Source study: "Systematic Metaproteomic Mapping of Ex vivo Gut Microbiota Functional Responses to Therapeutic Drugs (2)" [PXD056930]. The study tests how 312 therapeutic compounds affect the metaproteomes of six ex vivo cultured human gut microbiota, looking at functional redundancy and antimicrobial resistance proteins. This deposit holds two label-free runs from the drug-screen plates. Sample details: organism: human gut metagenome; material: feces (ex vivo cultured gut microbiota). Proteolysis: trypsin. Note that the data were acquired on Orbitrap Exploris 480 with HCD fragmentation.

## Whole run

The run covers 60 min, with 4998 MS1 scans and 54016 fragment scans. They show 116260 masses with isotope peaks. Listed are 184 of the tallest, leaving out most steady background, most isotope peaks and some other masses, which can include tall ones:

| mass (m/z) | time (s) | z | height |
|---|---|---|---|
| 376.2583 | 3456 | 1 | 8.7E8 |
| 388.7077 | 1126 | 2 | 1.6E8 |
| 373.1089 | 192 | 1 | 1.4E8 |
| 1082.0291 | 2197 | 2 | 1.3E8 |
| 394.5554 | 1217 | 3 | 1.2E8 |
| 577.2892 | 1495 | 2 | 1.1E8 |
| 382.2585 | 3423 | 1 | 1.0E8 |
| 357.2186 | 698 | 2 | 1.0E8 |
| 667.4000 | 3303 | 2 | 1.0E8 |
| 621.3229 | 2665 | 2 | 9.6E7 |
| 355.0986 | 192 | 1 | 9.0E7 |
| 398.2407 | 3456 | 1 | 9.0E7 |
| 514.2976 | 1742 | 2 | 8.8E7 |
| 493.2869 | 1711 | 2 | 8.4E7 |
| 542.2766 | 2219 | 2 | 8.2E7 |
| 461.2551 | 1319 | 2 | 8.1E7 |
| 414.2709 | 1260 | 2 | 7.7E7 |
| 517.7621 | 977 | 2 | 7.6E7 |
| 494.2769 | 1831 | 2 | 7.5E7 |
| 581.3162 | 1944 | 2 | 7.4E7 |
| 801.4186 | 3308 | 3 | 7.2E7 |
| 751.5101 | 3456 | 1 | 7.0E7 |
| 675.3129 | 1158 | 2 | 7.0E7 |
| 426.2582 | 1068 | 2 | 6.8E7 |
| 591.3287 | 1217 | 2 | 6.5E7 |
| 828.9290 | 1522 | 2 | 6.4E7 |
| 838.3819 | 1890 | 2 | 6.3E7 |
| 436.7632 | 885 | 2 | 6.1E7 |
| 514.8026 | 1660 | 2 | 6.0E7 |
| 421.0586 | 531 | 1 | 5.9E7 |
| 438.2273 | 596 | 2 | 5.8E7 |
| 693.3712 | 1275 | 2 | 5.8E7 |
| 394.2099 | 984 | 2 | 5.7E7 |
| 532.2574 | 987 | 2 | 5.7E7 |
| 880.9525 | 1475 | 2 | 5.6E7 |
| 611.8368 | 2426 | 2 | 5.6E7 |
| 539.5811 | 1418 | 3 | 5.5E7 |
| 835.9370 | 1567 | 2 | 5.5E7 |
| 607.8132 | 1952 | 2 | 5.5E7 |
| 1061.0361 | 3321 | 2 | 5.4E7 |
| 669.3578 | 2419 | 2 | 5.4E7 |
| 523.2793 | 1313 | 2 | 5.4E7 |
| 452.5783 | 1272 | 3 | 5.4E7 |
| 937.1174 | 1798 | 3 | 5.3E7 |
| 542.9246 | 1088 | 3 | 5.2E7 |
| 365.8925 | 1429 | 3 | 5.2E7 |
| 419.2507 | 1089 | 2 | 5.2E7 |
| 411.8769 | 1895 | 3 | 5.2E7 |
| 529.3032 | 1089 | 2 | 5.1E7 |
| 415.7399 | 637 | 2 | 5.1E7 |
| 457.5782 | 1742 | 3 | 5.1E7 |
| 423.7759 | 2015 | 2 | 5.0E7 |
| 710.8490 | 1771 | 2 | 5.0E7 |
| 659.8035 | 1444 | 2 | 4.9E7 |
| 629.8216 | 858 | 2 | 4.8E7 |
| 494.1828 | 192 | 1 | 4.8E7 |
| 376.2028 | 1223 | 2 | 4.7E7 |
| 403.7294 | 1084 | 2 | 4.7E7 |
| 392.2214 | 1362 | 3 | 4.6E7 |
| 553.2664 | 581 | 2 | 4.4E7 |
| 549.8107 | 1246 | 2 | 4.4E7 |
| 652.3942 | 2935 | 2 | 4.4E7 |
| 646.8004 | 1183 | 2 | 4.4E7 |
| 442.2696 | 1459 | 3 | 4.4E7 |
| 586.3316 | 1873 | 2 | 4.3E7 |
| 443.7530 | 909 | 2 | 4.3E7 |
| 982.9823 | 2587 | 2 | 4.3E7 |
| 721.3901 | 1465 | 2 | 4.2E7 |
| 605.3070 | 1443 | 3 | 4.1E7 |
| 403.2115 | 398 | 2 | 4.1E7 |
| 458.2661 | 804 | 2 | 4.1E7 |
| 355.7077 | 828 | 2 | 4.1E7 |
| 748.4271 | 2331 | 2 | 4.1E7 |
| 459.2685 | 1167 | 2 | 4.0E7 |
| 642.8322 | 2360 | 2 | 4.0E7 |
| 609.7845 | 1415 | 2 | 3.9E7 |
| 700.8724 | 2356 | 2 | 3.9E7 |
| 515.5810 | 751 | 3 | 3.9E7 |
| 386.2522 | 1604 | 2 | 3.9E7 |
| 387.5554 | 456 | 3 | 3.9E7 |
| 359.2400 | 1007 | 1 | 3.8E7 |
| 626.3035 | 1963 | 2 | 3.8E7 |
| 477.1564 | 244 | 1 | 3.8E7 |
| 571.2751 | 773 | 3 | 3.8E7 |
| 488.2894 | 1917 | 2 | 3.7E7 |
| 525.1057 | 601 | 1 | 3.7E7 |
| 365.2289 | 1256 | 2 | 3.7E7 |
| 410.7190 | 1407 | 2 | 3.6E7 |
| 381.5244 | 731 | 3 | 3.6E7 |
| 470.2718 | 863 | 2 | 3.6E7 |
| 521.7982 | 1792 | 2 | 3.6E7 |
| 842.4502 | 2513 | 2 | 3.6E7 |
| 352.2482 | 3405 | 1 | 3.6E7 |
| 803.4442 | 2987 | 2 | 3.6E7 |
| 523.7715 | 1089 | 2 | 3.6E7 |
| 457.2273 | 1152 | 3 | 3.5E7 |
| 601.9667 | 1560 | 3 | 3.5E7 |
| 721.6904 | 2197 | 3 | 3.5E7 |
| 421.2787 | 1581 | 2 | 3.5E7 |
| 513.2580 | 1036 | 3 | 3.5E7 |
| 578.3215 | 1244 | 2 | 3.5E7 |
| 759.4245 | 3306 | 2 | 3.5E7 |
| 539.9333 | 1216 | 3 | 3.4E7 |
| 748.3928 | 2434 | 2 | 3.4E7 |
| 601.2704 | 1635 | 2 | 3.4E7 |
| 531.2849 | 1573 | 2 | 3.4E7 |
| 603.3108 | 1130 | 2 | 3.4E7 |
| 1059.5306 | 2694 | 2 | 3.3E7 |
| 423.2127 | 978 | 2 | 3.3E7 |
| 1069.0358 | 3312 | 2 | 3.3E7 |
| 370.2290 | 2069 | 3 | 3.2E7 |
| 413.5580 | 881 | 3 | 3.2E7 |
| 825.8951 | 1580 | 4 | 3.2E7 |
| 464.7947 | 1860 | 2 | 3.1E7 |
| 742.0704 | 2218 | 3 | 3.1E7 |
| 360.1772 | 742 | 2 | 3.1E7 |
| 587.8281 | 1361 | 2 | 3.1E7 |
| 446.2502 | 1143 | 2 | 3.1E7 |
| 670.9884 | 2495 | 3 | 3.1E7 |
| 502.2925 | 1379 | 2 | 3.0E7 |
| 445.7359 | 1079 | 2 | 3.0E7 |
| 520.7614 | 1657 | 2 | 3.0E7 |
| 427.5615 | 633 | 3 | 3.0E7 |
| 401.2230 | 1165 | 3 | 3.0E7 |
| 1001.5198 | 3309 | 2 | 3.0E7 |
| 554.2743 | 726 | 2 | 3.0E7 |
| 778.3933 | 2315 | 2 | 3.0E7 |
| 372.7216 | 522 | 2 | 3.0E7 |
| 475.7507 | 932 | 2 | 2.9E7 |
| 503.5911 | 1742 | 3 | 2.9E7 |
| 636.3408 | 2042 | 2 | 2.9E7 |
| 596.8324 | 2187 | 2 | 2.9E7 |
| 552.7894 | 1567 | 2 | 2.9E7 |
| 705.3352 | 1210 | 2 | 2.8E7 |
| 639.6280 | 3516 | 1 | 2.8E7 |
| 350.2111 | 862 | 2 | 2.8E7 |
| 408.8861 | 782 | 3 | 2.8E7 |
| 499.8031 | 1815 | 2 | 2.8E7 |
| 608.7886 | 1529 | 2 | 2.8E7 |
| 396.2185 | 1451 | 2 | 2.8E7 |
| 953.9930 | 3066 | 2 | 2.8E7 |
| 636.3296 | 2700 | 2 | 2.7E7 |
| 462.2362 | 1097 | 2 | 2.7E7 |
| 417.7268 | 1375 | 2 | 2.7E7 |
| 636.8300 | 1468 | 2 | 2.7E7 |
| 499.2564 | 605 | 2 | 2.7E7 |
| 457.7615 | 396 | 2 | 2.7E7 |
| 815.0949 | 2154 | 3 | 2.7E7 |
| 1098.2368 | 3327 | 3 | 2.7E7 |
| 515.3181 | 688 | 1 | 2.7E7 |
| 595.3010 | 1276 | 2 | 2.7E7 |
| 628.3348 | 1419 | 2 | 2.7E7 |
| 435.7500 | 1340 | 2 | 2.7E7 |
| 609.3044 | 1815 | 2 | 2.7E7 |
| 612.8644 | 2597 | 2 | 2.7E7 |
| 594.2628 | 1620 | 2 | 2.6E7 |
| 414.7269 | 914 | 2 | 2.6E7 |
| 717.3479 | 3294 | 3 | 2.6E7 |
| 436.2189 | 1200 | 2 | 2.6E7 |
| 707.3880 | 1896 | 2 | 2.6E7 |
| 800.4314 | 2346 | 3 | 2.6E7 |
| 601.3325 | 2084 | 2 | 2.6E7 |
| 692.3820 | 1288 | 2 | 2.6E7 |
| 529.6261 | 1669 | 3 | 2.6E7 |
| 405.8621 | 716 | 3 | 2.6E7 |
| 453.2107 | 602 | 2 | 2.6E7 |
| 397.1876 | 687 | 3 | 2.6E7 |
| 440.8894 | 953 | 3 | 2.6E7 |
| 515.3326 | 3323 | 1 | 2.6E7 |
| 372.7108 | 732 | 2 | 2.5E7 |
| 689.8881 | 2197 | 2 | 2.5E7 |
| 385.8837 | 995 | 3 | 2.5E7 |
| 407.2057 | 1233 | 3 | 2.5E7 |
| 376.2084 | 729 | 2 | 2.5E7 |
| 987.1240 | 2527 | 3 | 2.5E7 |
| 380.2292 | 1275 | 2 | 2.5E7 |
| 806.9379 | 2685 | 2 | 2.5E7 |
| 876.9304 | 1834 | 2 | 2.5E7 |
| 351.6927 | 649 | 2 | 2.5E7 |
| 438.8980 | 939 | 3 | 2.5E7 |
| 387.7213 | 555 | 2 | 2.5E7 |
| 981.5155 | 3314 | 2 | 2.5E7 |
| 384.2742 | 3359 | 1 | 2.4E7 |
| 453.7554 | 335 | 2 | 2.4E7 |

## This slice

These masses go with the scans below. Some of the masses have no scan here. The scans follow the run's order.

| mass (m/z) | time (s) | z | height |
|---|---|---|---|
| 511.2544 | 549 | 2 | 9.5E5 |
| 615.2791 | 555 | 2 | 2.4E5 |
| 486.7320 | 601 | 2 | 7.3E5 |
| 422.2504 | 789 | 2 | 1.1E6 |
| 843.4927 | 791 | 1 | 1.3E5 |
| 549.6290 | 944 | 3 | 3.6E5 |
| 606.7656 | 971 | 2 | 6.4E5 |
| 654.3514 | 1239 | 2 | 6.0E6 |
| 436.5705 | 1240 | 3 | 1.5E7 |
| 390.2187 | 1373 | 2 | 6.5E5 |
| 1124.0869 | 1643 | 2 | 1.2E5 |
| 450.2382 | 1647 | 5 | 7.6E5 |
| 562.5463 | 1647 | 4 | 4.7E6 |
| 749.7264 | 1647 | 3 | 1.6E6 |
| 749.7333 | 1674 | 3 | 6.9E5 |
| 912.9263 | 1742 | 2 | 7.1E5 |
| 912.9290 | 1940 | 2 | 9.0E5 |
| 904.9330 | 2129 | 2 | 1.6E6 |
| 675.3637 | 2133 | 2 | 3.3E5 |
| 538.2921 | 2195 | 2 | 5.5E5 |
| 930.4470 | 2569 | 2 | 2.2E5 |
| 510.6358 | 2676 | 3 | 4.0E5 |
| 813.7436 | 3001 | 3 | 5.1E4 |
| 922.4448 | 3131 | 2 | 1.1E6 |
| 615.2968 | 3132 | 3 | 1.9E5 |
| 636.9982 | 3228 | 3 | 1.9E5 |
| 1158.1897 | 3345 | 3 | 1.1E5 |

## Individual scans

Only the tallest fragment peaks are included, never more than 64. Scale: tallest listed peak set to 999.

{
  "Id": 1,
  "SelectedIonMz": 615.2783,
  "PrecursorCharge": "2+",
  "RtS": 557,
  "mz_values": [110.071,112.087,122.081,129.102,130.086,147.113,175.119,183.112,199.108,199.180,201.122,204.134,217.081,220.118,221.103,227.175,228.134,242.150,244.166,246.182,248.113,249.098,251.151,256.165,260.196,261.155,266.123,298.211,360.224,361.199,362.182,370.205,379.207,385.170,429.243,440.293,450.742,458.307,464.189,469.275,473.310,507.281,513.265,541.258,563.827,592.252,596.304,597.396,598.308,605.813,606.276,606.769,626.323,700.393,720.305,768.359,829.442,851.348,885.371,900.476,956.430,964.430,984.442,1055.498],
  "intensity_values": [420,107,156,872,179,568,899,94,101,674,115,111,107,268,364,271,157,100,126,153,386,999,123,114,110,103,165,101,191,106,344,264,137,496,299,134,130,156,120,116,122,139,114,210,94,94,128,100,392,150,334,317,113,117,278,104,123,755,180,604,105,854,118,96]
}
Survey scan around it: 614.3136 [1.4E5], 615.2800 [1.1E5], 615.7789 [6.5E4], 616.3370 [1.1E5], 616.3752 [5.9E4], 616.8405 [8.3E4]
Peak annotations:
175.119: y1 +R
464.189: y3 +C[Carbamidomethyl]E
592.252: y4 +Q
720.305: y5 +Q
851.348: y6 +M
964.430: y7 +L
266.123: b2 +QH
379.207: b3 +L
248.113: b2-H2O
249.098: b2-NH3
361.199: b3-H2O
362.182: b3-NH3
606.276: p-H2O++
606.769: p-NH3++
110.071: imm H
112.087: imm R-NH3
Best candidate: QHLMQQC[Carbamidomethyl]ER - 99%

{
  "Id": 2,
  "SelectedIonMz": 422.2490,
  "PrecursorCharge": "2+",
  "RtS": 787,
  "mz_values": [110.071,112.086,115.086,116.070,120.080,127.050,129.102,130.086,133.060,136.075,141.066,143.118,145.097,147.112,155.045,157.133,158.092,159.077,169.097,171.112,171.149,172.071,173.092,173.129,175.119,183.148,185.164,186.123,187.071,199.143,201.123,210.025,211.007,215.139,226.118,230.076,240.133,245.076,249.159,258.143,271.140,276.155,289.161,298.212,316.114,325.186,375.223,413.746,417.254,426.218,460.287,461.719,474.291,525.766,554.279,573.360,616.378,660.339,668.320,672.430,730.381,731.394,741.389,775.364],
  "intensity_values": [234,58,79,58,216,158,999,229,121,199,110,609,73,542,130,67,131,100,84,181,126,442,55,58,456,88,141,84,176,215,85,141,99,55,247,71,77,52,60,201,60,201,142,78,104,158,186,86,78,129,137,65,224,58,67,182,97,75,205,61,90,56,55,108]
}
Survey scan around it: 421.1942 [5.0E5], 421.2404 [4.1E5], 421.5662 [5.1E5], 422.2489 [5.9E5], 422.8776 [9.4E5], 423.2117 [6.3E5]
Peak annotations:
147.112: y1 +K
276.155: y2 +E
375.223: y3 +V
474.291: y4 +V
573.360: y5 +V
672.430: y6 +V
172.071: b2 +GN
271.140: b3 +V
129.102: y1-H2O
130.086: y1-NH3
258.143: y2-H2O
155.045: b2-NH3
298.212: int. VVV
Best candidate: GNVVVVEK - 95%

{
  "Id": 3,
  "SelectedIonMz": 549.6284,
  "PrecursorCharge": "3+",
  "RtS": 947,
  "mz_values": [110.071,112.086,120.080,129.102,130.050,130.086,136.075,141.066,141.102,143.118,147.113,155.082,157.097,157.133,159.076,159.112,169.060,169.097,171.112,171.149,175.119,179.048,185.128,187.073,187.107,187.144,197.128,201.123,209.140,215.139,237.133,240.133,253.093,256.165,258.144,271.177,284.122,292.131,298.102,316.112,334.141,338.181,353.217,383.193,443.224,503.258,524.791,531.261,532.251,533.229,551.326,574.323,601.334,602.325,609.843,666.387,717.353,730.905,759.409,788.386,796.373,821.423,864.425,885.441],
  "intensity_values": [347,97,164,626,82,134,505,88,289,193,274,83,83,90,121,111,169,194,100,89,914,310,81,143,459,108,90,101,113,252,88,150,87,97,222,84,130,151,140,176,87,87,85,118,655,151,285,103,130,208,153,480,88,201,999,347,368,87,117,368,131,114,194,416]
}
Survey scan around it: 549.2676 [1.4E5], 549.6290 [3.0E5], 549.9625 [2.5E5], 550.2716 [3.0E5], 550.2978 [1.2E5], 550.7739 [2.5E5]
Peak annotations:
175.119: y1 +R
821.423: y8
524.791: y10++ +AR
574.323: y11++ +V
609.843: y12++ +A
666.387: y13++ +I
730.905: y14++ +E
759.409: y15++ +G
187.073: b2 +EG
316.112: b3 +E
601.334: y12-NH3++
169.060: b2-H2O
298.102: b3-H2O
159.076: a2
110.071: imm H
112.086: imm R-NH3
Best candidate: EGEIAVARPGQVHGAR - 99%
Further peaks fit a co-eluting peptide: DVPADVQAER [z=2] - b4 383.193, y4 503.258, y5 602.325, y6 717.353, y7 788.386, y8 885.441

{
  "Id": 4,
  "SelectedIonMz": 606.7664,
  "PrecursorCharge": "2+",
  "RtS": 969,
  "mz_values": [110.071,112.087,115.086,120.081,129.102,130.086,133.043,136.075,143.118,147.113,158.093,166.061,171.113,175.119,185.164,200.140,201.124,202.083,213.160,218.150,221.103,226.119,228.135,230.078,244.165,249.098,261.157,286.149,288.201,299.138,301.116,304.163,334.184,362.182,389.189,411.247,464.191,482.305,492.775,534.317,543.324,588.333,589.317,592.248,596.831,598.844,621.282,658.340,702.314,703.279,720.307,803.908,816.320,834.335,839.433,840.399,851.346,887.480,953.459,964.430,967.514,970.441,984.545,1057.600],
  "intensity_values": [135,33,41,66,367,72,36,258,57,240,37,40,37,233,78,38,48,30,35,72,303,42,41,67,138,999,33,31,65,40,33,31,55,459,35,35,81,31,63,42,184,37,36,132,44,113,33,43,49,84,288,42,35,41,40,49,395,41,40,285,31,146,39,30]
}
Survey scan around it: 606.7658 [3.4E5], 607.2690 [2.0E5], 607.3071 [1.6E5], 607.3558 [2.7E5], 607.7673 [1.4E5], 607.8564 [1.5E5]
Relative to scan 1, this peptide measures about 17.02 Da lighter. Shared peaks include scan 1's y1, y3, y4, y5, y6 and y7. Shifted by that mass: that scan's b2 to 249.098, b3 to 362.182.
Peak annotations:
175.119: y1 +R
304.163: y2 +E
464.191: y3 +C[Carbamidomethyl]
592.248: y4 +Q
720.307: y5 +Q
851.346: y6 +M
964.430: y7 +L
249.098: b2 +[Gln->pyro-Glu]-QH
362.182: b3 +L
621.282: b5 +MQ
158.093: y1-NH3
286.149: y2-H2O
703.279: y5-NH3
221.103: a2
334.184: a3
110.071: imm H
112.087: imm R-NH3
133.043: imm C(cam)
Best candidate: [Gln->pyro-Glu]-QHLMQQC[Carbamidomethyl]ER - 99%

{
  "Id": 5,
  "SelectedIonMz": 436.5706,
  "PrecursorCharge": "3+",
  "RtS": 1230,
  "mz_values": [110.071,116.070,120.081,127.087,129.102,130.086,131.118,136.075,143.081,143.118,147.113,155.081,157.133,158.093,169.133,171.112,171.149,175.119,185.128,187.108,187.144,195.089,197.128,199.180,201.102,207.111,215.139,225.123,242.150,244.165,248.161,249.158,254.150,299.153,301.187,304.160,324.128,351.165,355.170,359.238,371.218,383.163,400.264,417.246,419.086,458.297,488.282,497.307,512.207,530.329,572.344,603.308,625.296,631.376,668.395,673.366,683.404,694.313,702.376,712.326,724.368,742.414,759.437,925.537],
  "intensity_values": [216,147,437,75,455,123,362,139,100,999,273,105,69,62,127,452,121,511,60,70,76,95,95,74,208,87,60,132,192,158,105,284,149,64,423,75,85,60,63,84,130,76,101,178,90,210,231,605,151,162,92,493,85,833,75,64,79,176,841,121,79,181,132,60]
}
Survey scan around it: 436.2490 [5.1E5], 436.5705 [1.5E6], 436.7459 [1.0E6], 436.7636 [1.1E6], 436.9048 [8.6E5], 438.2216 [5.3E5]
Peak annotations:
147.113: y1 +K
244.165: y2 +P
301.187: y3 +G
497.307: y5 +PV
249.158: y5++
683.404: y7 +SV
925.537: y9 +EI
383.163: b4
512.207: b5 +E
625.296: b6 +I
712.326: b7 +S
129.102: y1-H2O
130.086: y1-NH3
694.313: b7-H2O
355.170: a4
254.150: int. PVG
324.128: int. GHE
110.071: imm H
Best candidate: STGHEISVPVGPK - 99%

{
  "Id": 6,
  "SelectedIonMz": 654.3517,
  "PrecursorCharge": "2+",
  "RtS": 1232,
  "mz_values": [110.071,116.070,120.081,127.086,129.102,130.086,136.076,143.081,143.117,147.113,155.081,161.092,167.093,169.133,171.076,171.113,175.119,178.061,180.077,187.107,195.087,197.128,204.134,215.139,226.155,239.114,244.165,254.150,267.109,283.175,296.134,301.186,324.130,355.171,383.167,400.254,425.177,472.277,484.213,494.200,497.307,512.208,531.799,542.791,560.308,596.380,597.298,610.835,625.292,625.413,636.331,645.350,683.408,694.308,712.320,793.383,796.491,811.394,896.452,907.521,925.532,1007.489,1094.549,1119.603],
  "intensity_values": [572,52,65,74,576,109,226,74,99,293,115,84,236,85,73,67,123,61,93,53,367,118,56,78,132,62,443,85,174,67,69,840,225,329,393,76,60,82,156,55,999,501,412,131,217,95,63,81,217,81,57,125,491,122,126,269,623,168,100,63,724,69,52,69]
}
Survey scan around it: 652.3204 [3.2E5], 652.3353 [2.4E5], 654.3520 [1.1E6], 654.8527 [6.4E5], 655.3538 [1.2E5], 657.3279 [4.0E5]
Same neutral mass as scan 5, at another charge and at about the same time. The peaks in common include scan 5's b6, b7, y1, y2, y3, y5, y7 and y9.
Peak annotations:
147.113: y1 +K
244.165: y2 +P
301.186: y3 +G
400.254: y4 +V
497.307: y5 +P
596.380: y6 +V
683.408: y7 +S
796.491: y8 +I
925.532: y9 +E
531.799: y10++ +H
1119.603: y11 +G
560.308: y11++
610.835: y12++ +T
383.167: b4
512.208: b5 +E
625.292: b6 +I
712.320: b7 +S
811.394: b8 +V
129.102: y1-H2O
130.086: y1-NH3
226.155: y2-H2O
283.175: y3-H2O
907.521: y9-H2O
171.076: b2-H2O
494.200: b5-H2O
694.308: b7-H2O
793.383: b8-H2O
161.092: a2
355.171: a4
484.213: a5
597.298: a6
645.350: p-H2O++
127.086: int. GP-CO
155.081: int. GP
167.093: int. GH-CO
169.133: int. VP-CO
187.107: int. SV
195.087: int. GH
197.128: int. VP
239.114: int. HE-CO
254.150: int. PVG
267.109: int. HE
296.134: int. TGH
324.130: int. GHE
425.177: int. TGHE
110.071: imm H
Best candidate: STGHEISVPVGPK - 99%

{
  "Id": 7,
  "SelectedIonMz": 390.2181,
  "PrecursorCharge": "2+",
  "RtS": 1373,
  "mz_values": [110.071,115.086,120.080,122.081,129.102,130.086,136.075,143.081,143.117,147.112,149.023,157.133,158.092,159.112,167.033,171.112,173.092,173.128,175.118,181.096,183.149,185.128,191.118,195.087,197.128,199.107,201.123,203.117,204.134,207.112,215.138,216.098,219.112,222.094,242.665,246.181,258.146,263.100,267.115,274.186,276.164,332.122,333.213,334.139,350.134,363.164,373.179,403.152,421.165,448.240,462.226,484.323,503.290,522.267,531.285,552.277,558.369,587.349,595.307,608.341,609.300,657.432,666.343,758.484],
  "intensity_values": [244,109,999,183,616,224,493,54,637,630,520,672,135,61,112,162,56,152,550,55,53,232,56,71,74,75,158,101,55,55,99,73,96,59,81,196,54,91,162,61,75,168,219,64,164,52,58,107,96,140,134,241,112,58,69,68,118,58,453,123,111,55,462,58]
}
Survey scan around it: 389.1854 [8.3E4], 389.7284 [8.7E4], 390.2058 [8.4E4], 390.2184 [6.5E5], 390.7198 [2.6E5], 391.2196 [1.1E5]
Peak annotations:
147.112: y1 +K
246.181: y2 +V
333.213: y3 +S
448.240: y4 +D
595.307: y5 +F
666.343: y6 +A
185.128: b2 +LA
129.102: y1-H2O
130.086: y1-NH3
157.133: a2
332.122: int. FDS-H2O
334.139: int. AFD
350.134: int. FDS
120.080: imm F
Best candidate: LAFDSVK - 95%

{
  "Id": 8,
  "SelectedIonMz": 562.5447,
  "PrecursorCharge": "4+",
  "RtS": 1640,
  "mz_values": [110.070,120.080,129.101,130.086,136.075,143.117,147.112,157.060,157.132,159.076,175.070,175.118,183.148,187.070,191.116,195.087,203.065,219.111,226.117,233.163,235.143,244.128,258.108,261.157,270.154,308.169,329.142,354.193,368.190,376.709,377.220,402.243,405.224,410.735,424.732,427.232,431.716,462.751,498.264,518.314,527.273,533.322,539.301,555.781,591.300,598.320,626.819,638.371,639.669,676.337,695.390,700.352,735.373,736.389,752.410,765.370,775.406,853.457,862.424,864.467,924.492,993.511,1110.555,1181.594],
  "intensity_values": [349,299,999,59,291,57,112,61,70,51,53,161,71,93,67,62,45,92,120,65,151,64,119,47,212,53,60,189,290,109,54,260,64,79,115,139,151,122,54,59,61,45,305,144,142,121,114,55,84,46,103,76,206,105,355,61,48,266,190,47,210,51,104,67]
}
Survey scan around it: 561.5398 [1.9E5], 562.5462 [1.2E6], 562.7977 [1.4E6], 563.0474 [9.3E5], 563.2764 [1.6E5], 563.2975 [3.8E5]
Peak annotations:
175.118: y1 +R
402.243: y4 +GAV
539.301: y5 +H
270.154: y5++
638.371: y6 +V
695.390: y7 +G
752.410: y8 +G
376.709: y8++
853.457: y9 +T
427.232: y9++
924.492: y10 +A
462.751: y10++
527.273: y11++ +E
1110.555: y12 +G
555.781: y12++
1181.594: y13 +A
591.300: y13++
626.819: y14++ +A
700.352: y15++ +F
639.669: y20+++
203.065: b2 +SD
598.320: b6
735.373: b7 +H
368.190: b7++
424.732: b8++ +L
498.264: b9++ +F
175.070: a2
159.076: int. TG
187.070: int. GE
191.116: int. FA-CO
195.087: int. GH
219.111: int. FA
233.163: int. LF-CO
244.128: int. DK
258.108: int. AGE
261.157: int. LF
308.169: int. IGH
329.142: int. AAGE
405.224: int. PIGH
110.070: imm H
120.080: imm F
Best candidate: SDKPIGHLFAAGEATGGVHGAVR - 99%

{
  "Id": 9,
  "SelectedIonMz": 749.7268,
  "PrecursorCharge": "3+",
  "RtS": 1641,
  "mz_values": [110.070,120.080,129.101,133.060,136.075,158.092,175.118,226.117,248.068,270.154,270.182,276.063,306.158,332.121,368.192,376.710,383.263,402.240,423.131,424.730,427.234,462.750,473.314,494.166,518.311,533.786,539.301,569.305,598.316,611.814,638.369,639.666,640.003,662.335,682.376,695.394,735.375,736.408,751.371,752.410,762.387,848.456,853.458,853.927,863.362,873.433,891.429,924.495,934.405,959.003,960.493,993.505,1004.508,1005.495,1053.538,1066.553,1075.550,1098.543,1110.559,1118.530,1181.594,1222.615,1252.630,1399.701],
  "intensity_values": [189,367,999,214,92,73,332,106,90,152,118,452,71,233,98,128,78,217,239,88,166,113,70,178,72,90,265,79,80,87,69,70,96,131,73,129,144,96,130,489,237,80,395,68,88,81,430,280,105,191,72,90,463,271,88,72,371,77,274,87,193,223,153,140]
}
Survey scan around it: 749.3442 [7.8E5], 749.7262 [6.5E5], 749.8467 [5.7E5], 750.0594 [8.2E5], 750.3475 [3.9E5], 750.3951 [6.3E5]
Same neutral mass as scan 8, at another charge and at about the same time. Shared peaks include that scan's y8++, y9, y9++, y10, y10++, y12, y13 and y20+++.
Peak annotations:
175.118: y1 +R
402.240: y4 +GAV
539.301: y5 +H
270.154: y5++
638.369: y6 +V
695.394: y7 +G
752.410: y8 +G
376.710: y8++
853.458: y9 +T
427.234: y9++
924.495: y10 +A
462.750: y10++
1053.538: y11 +E
1110.559: y12 +G
1181.594: y13 +A
1252.630: y14 +A
1399.701: y15 +F
853.927: y18++ +GHL
959.003: y20++ +PI
639.666: y20+++
598.316: b6
735.375: b7 +H
368.192: b7++
848.456: b8 +L
424.730: b8++
1066.553: b10 +FA
533.786: b10++
569.305: b11++ +A
662.335: b13++ +GE
158.092: y1-NH3
110.070: imm H
120.080: imm F
640.003: y20+++ M+1
Best candidate: SDKPIGHLFAAGEATGGVHGAVR - 99%
Further peaks fit a co-eluting peptide: DC[Carbamidomethyl]FALEC[Carbamidomethyl]EAVKR [z=2] - b2 276.063, b3 423.131, y4 473.314, b4 494.166, y6 762.387, y7 891.429, y8 1004.508, y9 1075.550, y10 1222.615

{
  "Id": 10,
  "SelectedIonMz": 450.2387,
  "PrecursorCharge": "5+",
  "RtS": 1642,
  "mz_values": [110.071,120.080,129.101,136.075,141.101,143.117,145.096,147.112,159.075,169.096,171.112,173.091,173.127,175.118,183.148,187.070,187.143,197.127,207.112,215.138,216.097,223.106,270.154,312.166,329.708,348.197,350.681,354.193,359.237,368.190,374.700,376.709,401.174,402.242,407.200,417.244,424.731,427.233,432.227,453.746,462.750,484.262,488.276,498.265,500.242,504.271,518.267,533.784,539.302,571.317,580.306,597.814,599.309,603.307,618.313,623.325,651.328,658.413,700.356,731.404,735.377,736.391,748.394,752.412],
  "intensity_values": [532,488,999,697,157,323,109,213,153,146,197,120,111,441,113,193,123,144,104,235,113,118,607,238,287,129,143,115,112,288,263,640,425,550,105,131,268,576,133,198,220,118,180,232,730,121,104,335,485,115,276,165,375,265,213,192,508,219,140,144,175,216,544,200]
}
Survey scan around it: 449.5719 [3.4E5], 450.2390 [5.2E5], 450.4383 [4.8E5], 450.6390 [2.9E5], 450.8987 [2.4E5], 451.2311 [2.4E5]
Same neutral mass as scan 9, at another charge and at about the same time. The peaks in common include that scan's y1, y4, y5, y5++, y8, y8++, y9++ and y10++.
Peak annotations:
175.118: y1 +R
402.242: y4 +GAV
539.302: y5 +H
270.154: y5++
348.197: y7++ +GV
752.412: y8 +G
376.709: y8++
427.233: y9++ +T
462.750: y10++ +A
700.356: y15++
735.377: b7
368.190: b7++
424.731: b8++ +L
498.265: b9++ +F
533.784: b10++ +A
597.814: b12++ +AG
453.746: y10-H2O++
618.313: y14-NH3++
580.306: b6-H2O
143.117: int. IG-CO
145.096: int. AT-CO
159.075: int. TG
171.112: int. IG
173.091: int. AT
187.070: int. GE
216.097: int. TGG
110.071: imm H
120.080: imm F
Best candidate: SDKPIGHLFAAGEATGGVHGAVR - 99%

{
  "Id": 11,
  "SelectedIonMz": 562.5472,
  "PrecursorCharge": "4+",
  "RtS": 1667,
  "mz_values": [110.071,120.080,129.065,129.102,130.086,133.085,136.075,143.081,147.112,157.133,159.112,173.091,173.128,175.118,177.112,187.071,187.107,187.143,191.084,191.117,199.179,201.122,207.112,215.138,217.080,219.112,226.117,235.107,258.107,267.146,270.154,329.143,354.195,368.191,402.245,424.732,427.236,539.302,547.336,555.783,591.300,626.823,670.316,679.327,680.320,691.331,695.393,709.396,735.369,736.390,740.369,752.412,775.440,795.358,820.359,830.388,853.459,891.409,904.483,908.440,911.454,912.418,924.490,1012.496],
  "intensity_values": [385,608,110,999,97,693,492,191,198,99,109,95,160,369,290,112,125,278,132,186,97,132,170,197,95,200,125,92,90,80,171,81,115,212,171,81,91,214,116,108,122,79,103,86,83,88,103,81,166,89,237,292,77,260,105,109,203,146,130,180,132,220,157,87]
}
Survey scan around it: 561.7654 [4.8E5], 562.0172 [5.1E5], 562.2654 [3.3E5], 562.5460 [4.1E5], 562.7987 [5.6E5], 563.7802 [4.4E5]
Same neutral mass as scan 9, at another charge and at about the same time. Shared peaks include scan 9's y4, y5, y5++, y7, y8, y9, y9++ and y10.
Peak annotations:
175.118: y1 +R
402.245: y4 +GAV
539.302: y5 +H
270.154: y5++
695.393: y7 +GV
752.412: y8 +G
853.459: y9 +T
427.236: y9++
924.490: y10 +A
555.783: y12++ +GE
591.300: y13++ +A
626.823: y14++ +A
735.369: b7
368.191: b7++
424.732: b8++ +L
258.107: int. AGE
329.143: int. AAGE
110.071: imm H
120.080: imm F
Best candidate: SDKPIGHLFAAGEATGGVHGAVR - 99%

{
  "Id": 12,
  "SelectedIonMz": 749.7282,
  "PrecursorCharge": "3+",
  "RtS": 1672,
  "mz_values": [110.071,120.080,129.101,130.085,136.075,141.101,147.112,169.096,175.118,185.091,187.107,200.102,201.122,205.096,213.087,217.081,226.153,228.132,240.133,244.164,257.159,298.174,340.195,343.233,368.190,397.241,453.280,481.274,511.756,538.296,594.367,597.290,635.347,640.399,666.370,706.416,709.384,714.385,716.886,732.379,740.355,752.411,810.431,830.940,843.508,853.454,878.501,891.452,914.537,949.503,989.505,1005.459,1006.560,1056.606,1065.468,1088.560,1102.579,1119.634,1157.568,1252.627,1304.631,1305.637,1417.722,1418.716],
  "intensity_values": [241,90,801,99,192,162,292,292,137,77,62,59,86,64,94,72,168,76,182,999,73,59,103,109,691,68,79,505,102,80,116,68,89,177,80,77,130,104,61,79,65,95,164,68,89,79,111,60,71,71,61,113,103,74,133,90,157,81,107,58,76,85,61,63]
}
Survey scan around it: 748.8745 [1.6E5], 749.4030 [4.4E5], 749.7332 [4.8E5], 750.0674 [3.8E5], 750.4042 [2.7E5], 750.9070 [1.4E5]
Same neutral mass as scan 11, at another charge and at about the same time. Recurring here: that scan's b7++, y1, y8 and y9.
Peak annotations:
175.118: y1 +R
752.411: y8
853.454: y9 +T
1252.627: y14
368.190: b7++
257.159: y2-NH3
110.071: imm H
120.080: imm F
Best candidate: SDKPIGHLFAAGEATGGVHGAVR - 60%; or anything else - 40%

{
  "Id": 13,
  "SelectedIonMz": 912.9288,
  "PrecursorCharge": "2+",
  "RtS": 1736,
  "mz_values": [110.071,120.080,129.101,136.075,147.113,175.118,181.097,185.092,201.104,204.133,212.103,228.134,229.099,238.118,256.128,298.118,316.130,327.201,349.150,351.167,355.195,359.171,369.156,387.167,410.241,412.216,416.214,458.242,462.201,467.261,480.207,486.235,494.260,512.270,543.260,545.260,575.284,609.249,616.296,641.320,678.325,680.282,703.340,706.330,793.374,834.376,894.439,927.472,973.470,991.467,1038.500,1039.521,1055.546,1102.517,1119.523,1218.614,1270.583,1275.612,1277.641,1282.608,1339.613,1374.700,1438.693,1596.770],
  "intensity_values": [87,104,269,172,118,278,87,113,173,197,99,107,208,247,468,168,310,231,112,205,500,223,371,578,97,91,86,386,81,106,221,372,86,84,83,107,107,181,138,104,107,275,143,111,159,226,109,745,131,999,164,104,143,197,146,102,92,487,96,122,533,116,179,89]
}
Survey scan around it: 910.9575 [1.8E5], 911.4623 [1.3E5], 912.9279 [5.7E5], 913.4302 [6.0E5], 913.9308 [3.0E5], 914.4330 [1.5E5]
Peak annotations:
147.113: y1 +K
204.133: y2 +G
351.167: y3 +M[Oxidation]
480.207: y4 +E
609.249: y5 +E
680.282: y6 +A
793.374: y7 +L
894.439: y8 +T
991.467: y9 +P
1119.523: y10 +Q
1282.608: y11 +Y
1339.613: y12 +G
1438.693: y13 +V
1596.770: y15 +SA
229.099: b2 +MP
316.130: b3 +S
387.167: b4 +A
486.235: b5 +V
543.260: b6 +G
706.330: b7 +Y
834.376: b8 +Q
129.101: y1-H2O
416.214: y4-CH4SO
462.201: y4-H2O
927.472: y9-CH4SO
973.470: y9-H2O
1102.517: y10-NH3
1275.612: y12-CH4SO
298.118: b3-H2O
369.156: b4-H2O
201.104: a2
359.171: a4
458.242: a5
678.325: a7
185.092: int. PS
228.134: int. AVG
238.118: int. PSA-H2O
256.128: int. PSA
349.150: int. GYQ
355.195: int. PSAV
412.216: int. PSAVG
512.270: int. PTLAE
136.075: imm Y
Best candidate: MPSAVGYQPTLAEEM[Oxidation]GK - 99%

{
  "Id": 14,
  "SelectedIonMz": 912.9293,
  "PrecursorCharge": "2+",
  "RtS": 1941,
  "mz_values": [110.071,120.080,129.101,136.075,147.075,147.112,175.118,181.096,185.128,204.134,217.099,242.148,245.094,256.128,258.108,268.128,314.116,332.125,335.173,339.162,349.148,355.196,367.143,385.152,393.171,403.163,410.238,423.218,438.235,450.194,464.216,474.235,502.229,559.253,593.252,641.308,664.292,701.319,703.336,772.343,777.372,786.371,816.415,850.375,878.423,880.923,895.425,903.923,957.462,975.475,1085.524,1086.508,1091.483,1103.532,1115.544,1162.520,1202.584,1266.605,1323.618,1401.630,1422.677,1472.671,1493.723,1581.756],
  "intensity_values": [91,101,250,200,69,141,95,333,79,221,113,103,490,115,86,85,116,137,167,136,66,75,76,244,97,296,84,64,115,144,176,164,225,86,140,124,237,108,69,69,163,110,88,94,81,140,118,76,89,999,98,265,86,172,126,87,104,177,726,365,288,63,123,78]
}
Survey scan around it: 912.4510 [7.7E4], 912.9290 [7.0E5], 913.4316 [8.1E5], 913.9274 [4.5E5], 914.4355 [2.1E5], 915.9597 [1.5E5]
Peak annotations:
147.112: y1 +K
204.134: y2 +G
335.173: y3 +M
464.216: y4 +E
593.252: y5 +E
664.292: y6 +A
777.372: y7 +L
878.423: y8 +T
975.475: y9 +P
1103.532: y10 +Q
1266.605: y11 +Y
1323.618: y12 +G
1422.677: y13 +V
1493.723: y14 +A
245.094: b2 +M[Oxidation]P
332.125: b3 +S
403.163: b4 +A
502.229: b5 +V
559.253: b6 +G
850.375: b8 +YQ
129.101: y1-H2O
957.462: y9-H2O
1085.524: y10-H2O
1086.508: y10-NH3
703.336: y13-NH3++
181.096: b2-CH4SO
268.128: b3-CH4SO
314.116: b3-H2O
339.162: b4-CH4SO
385.152: b4-H2O
438.235: b5-CH4SO
786.371: b8-CH4SO
1472.671: b14-H2O
217.099: a2
474.235: a5
880.923: p-CH4SO++
903.923: p-H2O++
185.128: int. LA
256.128: int. PSA
349.148: int. GYQ
355.196: int. PSAV
641.308: int. PTLAEE
136.075: imm Y
Best candidate: M[Oxidation]PSAVGYQPTLAEEMGK - 99%

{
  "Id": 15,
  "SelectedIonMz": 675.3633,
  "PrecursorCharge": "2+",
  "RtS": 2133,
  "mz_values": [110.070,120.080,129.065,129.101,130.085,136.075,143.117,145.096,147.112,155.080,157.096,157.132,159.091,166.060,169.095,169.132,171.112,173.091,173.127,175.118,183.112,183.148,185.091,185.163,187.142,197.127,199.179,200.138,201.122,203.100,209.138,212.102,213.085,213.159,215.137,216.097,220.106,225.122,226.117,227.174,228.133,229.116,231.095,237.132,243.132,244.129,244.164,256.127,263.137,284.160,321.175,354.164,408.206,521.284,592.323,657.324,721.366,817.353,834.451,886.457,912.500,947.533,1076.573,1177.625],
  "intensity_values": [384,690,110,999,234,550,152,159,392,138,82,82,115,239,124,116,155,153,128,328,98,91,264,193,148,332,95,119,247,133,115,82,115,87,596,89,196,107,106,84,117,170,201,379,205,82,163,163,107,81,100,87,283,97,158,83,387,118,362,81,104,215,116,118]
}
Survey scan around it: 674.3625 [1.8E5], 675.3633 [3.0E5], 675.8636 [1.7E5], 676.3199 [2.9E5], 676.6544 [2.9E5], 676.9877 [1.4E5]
Peak annotations:
147.112: y1 +K
321.175: y3 +SS
408.206: y4 +S
521.284: y5 +I
592.323: y6 +A
721.366: y7 +E
834.451: y8 +I
947.533: y9 +L
1076.573: y10 +E
1177.625: y11 +T
173.091: b2 +AT
129.101: y1-H2O
130.085: y1-NH3
155.080: b2-H2O
256.127: b3-H2O
145.096: a2
Best candidate: ATTELIEAISSSK - 99%

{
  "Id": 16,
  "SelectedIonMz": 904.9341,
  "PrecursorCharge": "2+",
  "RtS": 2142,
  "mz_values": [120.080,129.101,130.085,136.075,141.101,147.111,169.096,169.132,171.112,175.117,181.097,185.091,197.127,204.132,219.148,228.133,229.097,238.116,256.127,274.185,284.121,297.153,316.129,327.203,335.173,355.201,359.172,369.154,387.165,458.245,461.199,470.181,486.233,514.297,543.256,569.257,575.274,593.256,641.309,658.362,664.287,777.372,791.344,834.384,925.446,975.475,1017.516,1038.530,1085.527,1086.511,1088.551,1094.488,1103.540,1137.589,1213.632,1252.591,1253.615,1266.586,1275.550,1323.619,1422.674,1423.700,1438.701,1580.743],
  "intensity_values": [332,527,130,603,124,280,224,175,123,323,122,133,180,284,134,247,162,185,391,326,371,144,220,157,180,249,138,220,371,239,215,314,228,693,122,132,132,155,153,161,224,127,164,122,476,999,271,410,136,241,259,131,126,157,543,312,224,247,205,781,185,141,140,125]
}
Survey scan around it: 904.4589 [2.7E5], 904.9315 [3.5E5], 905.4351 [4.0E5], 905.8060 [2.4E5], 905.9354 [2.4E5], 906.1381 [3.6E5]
Compared with scan 13, the neutral mass is about 15.99 Da lighter. The peaks in common include scan 13's b2, b3, b4, b5, b6, b8, y1 and y2. Shifted by that mass: that scan's y3 to 335.173, y5 to 593.256, y6 to 664.287, y7 to 777.372, y9 to 975.475.
Peak annotations:
147.111: y1 +K
204.132: y2 +G
335.173: y3 +M
593.256: y5 +EE
664.287: y6 +A
777.372: y7 +L
975.475: y9 +PT
1103.540: y10 +Q
1266.586: y11 +Y
1323.619: y12 +G
1422.674: y13 +V
1580.743: y15 +SA
229.097: b2 +MP
316.129: b3 +S
387.165: b4 +A
486.233: b5 +V
543.256: b6 +G
834.384: b8 +YQ
129.101: y1-H2O
130.085: y1-NH3
1085.527: y10-H2O
1086.511: y10-NH3
369.154: b4-H2O
359.172: a4
228.133: int. AVG
238.116: int. PSA-H2O
256.127: int. PSA
575.274: int. PSAVGY
641.309: int. PTLAEE
136.075: imm Y
Best candidate: MPSAVGYQPTLAEEMGK - 99%

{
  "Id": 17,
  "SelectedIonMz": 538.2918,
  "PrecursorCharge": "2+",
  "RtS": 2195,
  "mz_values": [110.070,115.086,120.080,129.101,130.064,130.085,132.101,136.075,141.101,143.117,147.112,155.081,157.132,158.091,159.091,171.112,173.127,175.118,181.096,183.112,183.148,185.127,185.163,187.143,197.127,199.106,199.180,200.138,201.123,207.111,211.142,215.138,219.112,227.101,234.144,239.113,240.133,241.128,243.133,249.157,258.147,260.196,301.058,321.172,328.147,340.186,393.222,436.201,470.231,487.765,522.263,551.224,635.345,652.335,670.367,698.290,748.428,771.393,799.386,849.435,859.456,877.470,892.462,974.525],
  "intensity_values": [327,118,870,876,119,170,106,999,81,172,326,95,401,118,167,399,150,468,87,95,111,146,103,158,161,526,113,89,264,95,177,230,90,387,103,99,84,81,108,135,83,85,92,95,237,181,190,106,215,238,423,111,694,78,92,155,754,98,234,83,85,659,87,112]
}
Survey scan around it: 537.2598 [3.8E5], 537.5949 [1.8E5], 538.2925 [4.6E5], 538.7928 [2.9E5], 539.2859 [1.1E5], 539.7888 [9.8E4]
Peak annotations:
175.118: y1 +R
393.222: y3 +FA
522.263: y4 +E
635.345: y5 +I
748.428: y6 +L
877.470: y7 +E
974.525: y8 +P
487.765: y8++
199.106: b2 +TP
328.147: b3 +E
158.091: y1-NH3
859.456: y7-H2O
181.096: b2-H2O
171.112: a2
215.138: int. EL-CO
219.112: int. FA
227.101: int. PE
243.133: int. EL
340.186: int. PEL
120.080: imm F
Best candidate: TPELIEFAR - 99%
Further peaks fit a co-eluting peptide: TRPDLSEIFDDSSK [z=3] - y1 147.112, y2 234.144, y3 321.172, y4 436.201, b4 470.231, y5 551.224, y6 698.290, b7 799.386

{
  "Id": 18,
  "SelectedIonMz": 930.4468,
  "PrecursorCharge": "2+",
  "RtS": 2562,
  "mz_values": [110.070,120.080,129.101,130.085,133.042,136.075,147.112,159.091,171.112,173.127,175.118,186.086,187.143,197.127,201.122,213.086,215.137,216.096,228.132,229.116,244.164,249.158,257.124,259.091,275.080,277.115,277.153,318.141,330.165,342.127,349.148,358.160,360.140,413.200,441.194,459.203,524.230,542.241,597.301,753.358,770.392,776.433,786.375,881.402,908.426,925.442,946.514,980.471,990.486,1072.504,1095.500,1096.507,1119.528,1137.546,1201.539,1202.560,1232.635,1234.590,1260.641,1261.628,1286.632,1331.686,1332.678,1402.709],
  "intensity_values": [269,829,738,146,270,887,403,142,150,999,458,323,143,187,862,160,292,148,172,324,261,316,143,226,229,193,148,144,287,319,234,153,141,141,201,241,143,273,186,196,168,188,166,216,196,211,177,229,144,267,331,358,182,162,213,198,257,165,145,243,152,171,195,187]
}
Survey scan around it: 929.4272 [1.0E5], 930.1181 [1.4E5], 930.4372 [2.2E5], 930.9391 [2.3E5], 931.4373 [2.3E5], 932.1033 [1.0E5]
Peak annotations:
925.442: y8
1072.504: y9 +F
1201.539: y10 +E
201.122: b2 +TV
330.165: b3 +E
459.203: b4 +E
277.115: y2-NH3
908.426: y8-NH3
1137.546: y10-CH4SO
441.194: b4-H2O
542.241: b5-H2O
173.127: a2
257.124: int. AGQ
342.127: int. EET-H2O
358.160: int. VEE
360.140: int. EET
120.080: imm F
Best candidate: TVEETVEFDKLM[Oxidation]AGQF - 90%

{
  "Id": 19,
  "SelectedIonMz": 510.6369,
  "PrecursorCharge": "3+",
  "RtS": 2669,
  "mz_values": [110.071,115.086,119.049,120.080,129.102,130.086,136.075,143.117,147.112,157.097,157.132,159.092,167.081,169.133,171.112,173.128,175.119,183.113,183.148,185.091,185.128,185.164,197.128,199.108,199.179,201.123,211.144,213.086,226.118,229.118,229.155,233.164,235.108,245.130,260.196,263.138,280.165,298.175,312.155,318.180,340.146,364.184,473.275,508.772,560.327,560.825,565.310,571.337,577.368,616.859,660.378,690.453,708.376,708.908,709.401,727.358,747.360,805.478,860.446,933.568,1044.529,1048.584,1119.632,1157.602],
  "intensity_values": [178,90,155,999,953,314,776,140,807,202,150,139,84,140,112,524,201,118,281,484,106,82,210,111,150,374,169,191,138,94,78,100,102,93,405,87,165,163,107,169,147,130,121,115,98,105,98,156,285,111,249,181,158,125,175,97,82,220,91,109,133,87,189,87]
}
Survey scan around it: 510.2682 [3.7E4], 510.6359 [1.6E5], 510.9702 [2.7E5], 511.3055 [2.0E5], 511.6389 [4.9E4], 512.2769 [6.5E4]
Peak annotations:
147.112: y1 +K
260.196: y2 +L
577.368: y5 +GFI
690.453: y6 +I
805.478: y7 +D
933.568: y8 +K
1048.584: y9 +D
1119.632: y10 +A
560.327: y10++
616.859: y11++ +I
660.378: y12++ +S
708.908: y13++ +P
211.144: b2 +LP
298.175: b3 +S
1157.602: b11
129.102: y1-H2O
130.086: y1-NH3
280.165: b3-H2O
183.148: a2
318.180: int. IGF
120.080: imm F
560.825: y10++ M+1
Best candidate: LPSIADKDIGFILK - 99%

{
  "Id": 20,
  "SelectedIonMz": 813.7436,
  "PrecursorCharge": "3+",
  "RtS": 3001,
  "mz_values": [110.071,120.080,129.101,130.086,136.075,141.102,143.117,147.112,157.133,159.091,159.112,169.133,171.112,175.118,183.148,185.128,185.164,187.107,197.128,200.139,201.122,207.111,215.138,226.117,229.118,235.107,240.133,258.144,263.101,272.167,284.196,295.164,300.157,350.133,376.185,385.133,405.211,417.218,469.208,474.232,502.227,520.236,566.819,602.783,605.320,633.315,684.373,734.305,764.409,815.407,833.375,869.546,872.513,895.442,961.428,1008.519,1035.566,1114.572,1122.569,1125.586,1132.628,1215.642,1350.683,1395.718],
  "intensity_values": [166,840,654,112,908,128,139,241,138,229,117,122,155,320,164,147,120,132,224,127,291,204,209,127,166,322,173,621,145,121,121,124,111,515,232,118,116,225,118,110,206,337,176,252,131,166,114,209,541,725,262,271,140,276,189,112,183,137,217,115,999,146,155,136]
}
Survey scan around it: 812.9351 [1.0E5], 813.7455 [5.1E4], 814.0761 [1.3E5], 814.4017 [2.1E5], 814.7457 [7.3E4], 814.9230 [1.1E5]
Peak annotations:
175.118: y1 +R
764.409: y6
895.442: y7 +M
1008.519: y8 +L
1122.569: y9 +N
1350.683: y11 +DI
734.305: b6
833.375: b7 +V
961.428: b8 +Q
602.783: b10++ +KD
120.080: imm F
Best candidate: RFDDAEVQKDINLMPFTIMR - 99%

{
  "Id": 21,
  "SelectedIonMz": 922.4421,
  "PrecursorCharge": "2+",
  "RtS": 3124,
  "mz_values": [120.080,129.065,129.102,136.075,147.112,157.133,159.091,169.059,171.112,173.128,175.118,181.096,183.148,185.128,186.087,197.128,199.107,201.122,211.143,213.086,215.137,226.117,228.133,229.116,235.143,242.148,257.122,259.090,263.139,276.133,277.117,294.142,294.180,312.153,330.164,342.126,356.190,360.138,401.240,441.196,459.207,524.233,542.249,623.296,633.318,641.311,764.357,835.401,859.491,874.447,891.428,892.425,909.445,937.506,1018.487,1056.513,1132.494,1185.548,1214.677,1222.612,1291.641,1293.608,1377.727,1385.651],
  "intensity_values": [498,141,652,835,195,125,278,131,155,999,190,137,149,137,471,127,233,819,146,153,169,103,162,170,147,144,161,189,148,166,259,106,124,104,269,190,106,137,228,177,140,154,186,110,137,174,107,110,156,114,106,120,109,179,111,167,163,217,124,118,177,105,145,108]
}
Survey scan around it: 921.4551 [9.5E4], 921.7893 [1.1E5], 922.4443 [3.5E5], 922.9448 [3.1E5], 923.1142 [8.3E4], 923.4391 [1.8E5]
Compared with scan 18, the neutral mass is about 16.01 Da lighter. Recurring here: that scan's b2, b3 and b4. Moved by the same mass: that scan's y8 to 909.445, y9 to 1056.513, y10 to 1185.548.
Peak annotations:
294.142: y2 +QF
909.445: y8
1056.513: y9 +F
1185.548: y10 +E
1385.651: y12 +TV
201.122: b2 +TV
330.164: b3 +E
459.207: b4 +E
1291.641: b11
276.133: y2-H2O
277.117: y2-NH3
891.428: y8-H2O
892.425: y8-NH3
312.153: b3-H2O
441.196: b4-H2O
542.249: b5-H2O
641.311: b6-H2O
173.128: a2
257.122: int. AGQ
342.126: int. EET-H2O
360.138: int. EET
120.080: imm F
Best candidate: TVEETVEFDKLMAGQF - 99%

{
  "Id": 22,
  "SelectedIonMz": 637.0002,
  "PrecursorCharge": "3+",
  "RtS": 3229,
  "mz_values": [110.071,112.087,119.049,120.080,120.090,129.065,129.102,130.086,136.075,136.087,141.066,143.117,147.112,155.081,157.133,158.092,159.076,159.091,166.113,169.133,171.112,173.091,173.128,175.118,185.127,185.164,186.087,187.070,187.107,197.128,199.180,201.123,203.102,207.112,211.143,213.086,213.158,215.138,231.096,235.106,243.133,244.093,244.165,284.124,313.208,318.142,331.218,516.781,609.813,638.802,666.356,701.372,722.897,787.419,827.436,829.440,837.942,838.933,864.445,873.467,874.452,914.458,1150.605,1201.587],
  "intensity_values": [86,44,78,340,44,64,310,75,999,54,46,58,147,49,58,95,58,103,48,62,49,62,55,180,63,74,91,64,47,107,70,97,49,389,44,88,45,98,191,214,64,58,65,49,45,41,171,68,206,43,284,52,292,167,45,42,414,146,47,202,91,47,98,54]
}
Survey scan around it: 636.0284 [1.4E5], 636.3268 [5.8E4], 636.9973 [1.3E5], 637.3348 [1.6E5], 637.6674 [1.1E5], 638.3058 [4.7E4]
Peak annotations:
175.118: y1 +R
331.218: y2 +R
166.113: y2++
516.781: y8++
609.813: y10++ +GE
666.356: y11++ +I
722.897: y12++ +I
787.419: y13++ +E
837.942: y14++ +T
873.467: y15++ +A
235.106: b2 +YA
158.092: y1-NH3
313.208: y2-H2O
1201.587: y10-NH3
318.142: b3-H2O
207.112: a2
143.117: int. IG-CO
155.081: int. AT-H2O
159.076: int. GE-CO
171.112: int. IG
173.091: int. AT
187.070: int. GE
203.102: int. TE-CO
213.086: int. TE-H2O
215.138: int. EI-CO
231.096: int. TE
243.133: int. EI
112.087: imm R-NH3
136.075: imm Y
Best candidate: YATEIIGETMQLLDRR - 99%

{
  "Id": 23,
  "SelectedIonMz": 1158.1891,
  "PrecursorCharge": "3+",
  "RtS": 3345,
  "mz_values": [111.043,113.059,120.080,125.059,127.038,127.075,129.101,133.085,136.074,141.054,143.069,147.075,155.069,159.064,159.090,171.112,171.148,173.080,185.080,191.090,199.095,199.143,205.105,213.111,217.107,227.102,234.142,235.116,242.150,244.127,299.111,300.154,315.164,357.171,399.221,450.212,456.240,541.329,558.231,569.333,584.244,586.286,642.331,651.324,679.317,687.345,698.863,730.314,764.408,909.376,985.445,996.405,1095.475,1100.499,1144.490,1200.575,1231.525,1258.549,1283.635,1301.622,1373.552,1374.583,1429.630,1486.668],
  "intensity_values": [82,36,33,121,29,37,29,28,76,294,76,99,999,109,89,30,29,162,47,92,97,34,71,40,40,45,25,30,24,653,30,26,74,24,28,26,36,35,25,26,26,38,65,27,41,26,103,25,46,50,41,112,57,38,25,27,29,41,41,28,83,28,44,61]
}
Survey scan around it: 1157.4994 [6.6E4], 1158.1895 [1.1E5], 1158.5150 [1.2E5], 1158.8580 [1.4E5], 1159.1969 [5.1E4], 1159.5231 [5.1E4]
Peak annotations:
147.075: y1 +Q
244.127: y2 +P
315.164: y3 +A
199.143: b2 +VV
399.221: b4 +EA
456.240: b5 +G
569.333: b6 +I
985.445: b10
1429.630: b14
227.102: y2-NH3
171.148: a2
541.329: a6
242.150: int. AGI
300.154: int. VEA
159.090: imm W
Best candidate: VVEAGIN[Deamidated]GDETLDDIVADWNAAWDAAVDAC[Carbamidomethyl]APQ - 85%; or anything else - 15%

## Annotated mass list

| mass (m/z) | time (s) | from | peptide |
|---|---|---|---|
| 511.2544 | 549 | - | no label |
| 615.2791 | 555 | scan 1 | QHLMQQC[Carbamidomethyl]ER |
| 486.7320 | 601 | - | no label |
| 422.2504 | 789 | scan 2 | GNVVVVEK |
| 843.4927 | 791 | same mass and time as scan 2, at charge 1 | GNVVVVEK |
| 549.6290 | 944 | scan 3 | EGEIAVARPGQVHGAR |
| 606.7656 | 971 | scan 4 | [Gln->pyro-Glu]-QHLMQQC[Carbamidomethyl]ER |
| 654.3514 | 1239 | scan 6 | STGHEISVPVGPK |
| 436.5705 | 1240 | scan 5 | STGHEISVPVGPK |
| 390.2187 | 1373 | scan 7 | LAFDSVK |
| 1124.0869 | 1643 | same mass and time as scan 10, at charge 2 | SDKPIGHLFAAGEATGGVHGAVR |
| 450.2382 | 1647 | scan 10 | SDKPIGHLFAAGEATGGVHGAVR |
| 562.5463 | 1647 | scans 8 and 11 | SDKPIGHLFAAGEATGGVHGAVR |
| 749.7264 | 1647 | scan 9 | SDKPIGHLFAAGEATGGVHGAVR |
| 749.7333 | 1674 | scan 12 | SDKPIGHLFAAGEATGGVHGAVR (uncertain) |
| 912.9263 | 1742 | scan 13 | MPSAVGYQPTLAEEM[Oxidation]GK |
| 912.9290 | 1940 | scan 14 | M[Oxidation]PSAVGYQPTLAEEMGK |
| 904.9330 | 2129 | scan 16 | MPSAVGYQPTLAEEMGK |
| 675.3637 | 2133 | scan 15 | ATTELIEAISSSK |
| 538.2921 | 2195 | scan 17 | TPELIEFAR |
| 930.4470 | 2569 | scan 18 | TVEETVEFDKLM[Oxidation]AGQF |
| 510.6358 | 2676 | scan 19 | LPSIADKDIGFILK |
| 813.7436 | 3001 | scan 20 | RFDDAEVQKDINLMPFTIMR |
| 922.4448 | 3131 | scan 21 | TVEETVEFDKLMAGQF |
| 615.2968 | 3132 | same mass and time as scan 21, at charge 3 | TVEETVEFDKLMAGQF |
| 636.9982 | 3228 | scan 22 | YATEIIGETMQLLDRR |
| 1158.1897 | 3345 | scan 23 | VVEAGIN[Deamidated]GDETLDDIVADWNAAWDAAVDAC[Carbamidomethyl]APQ |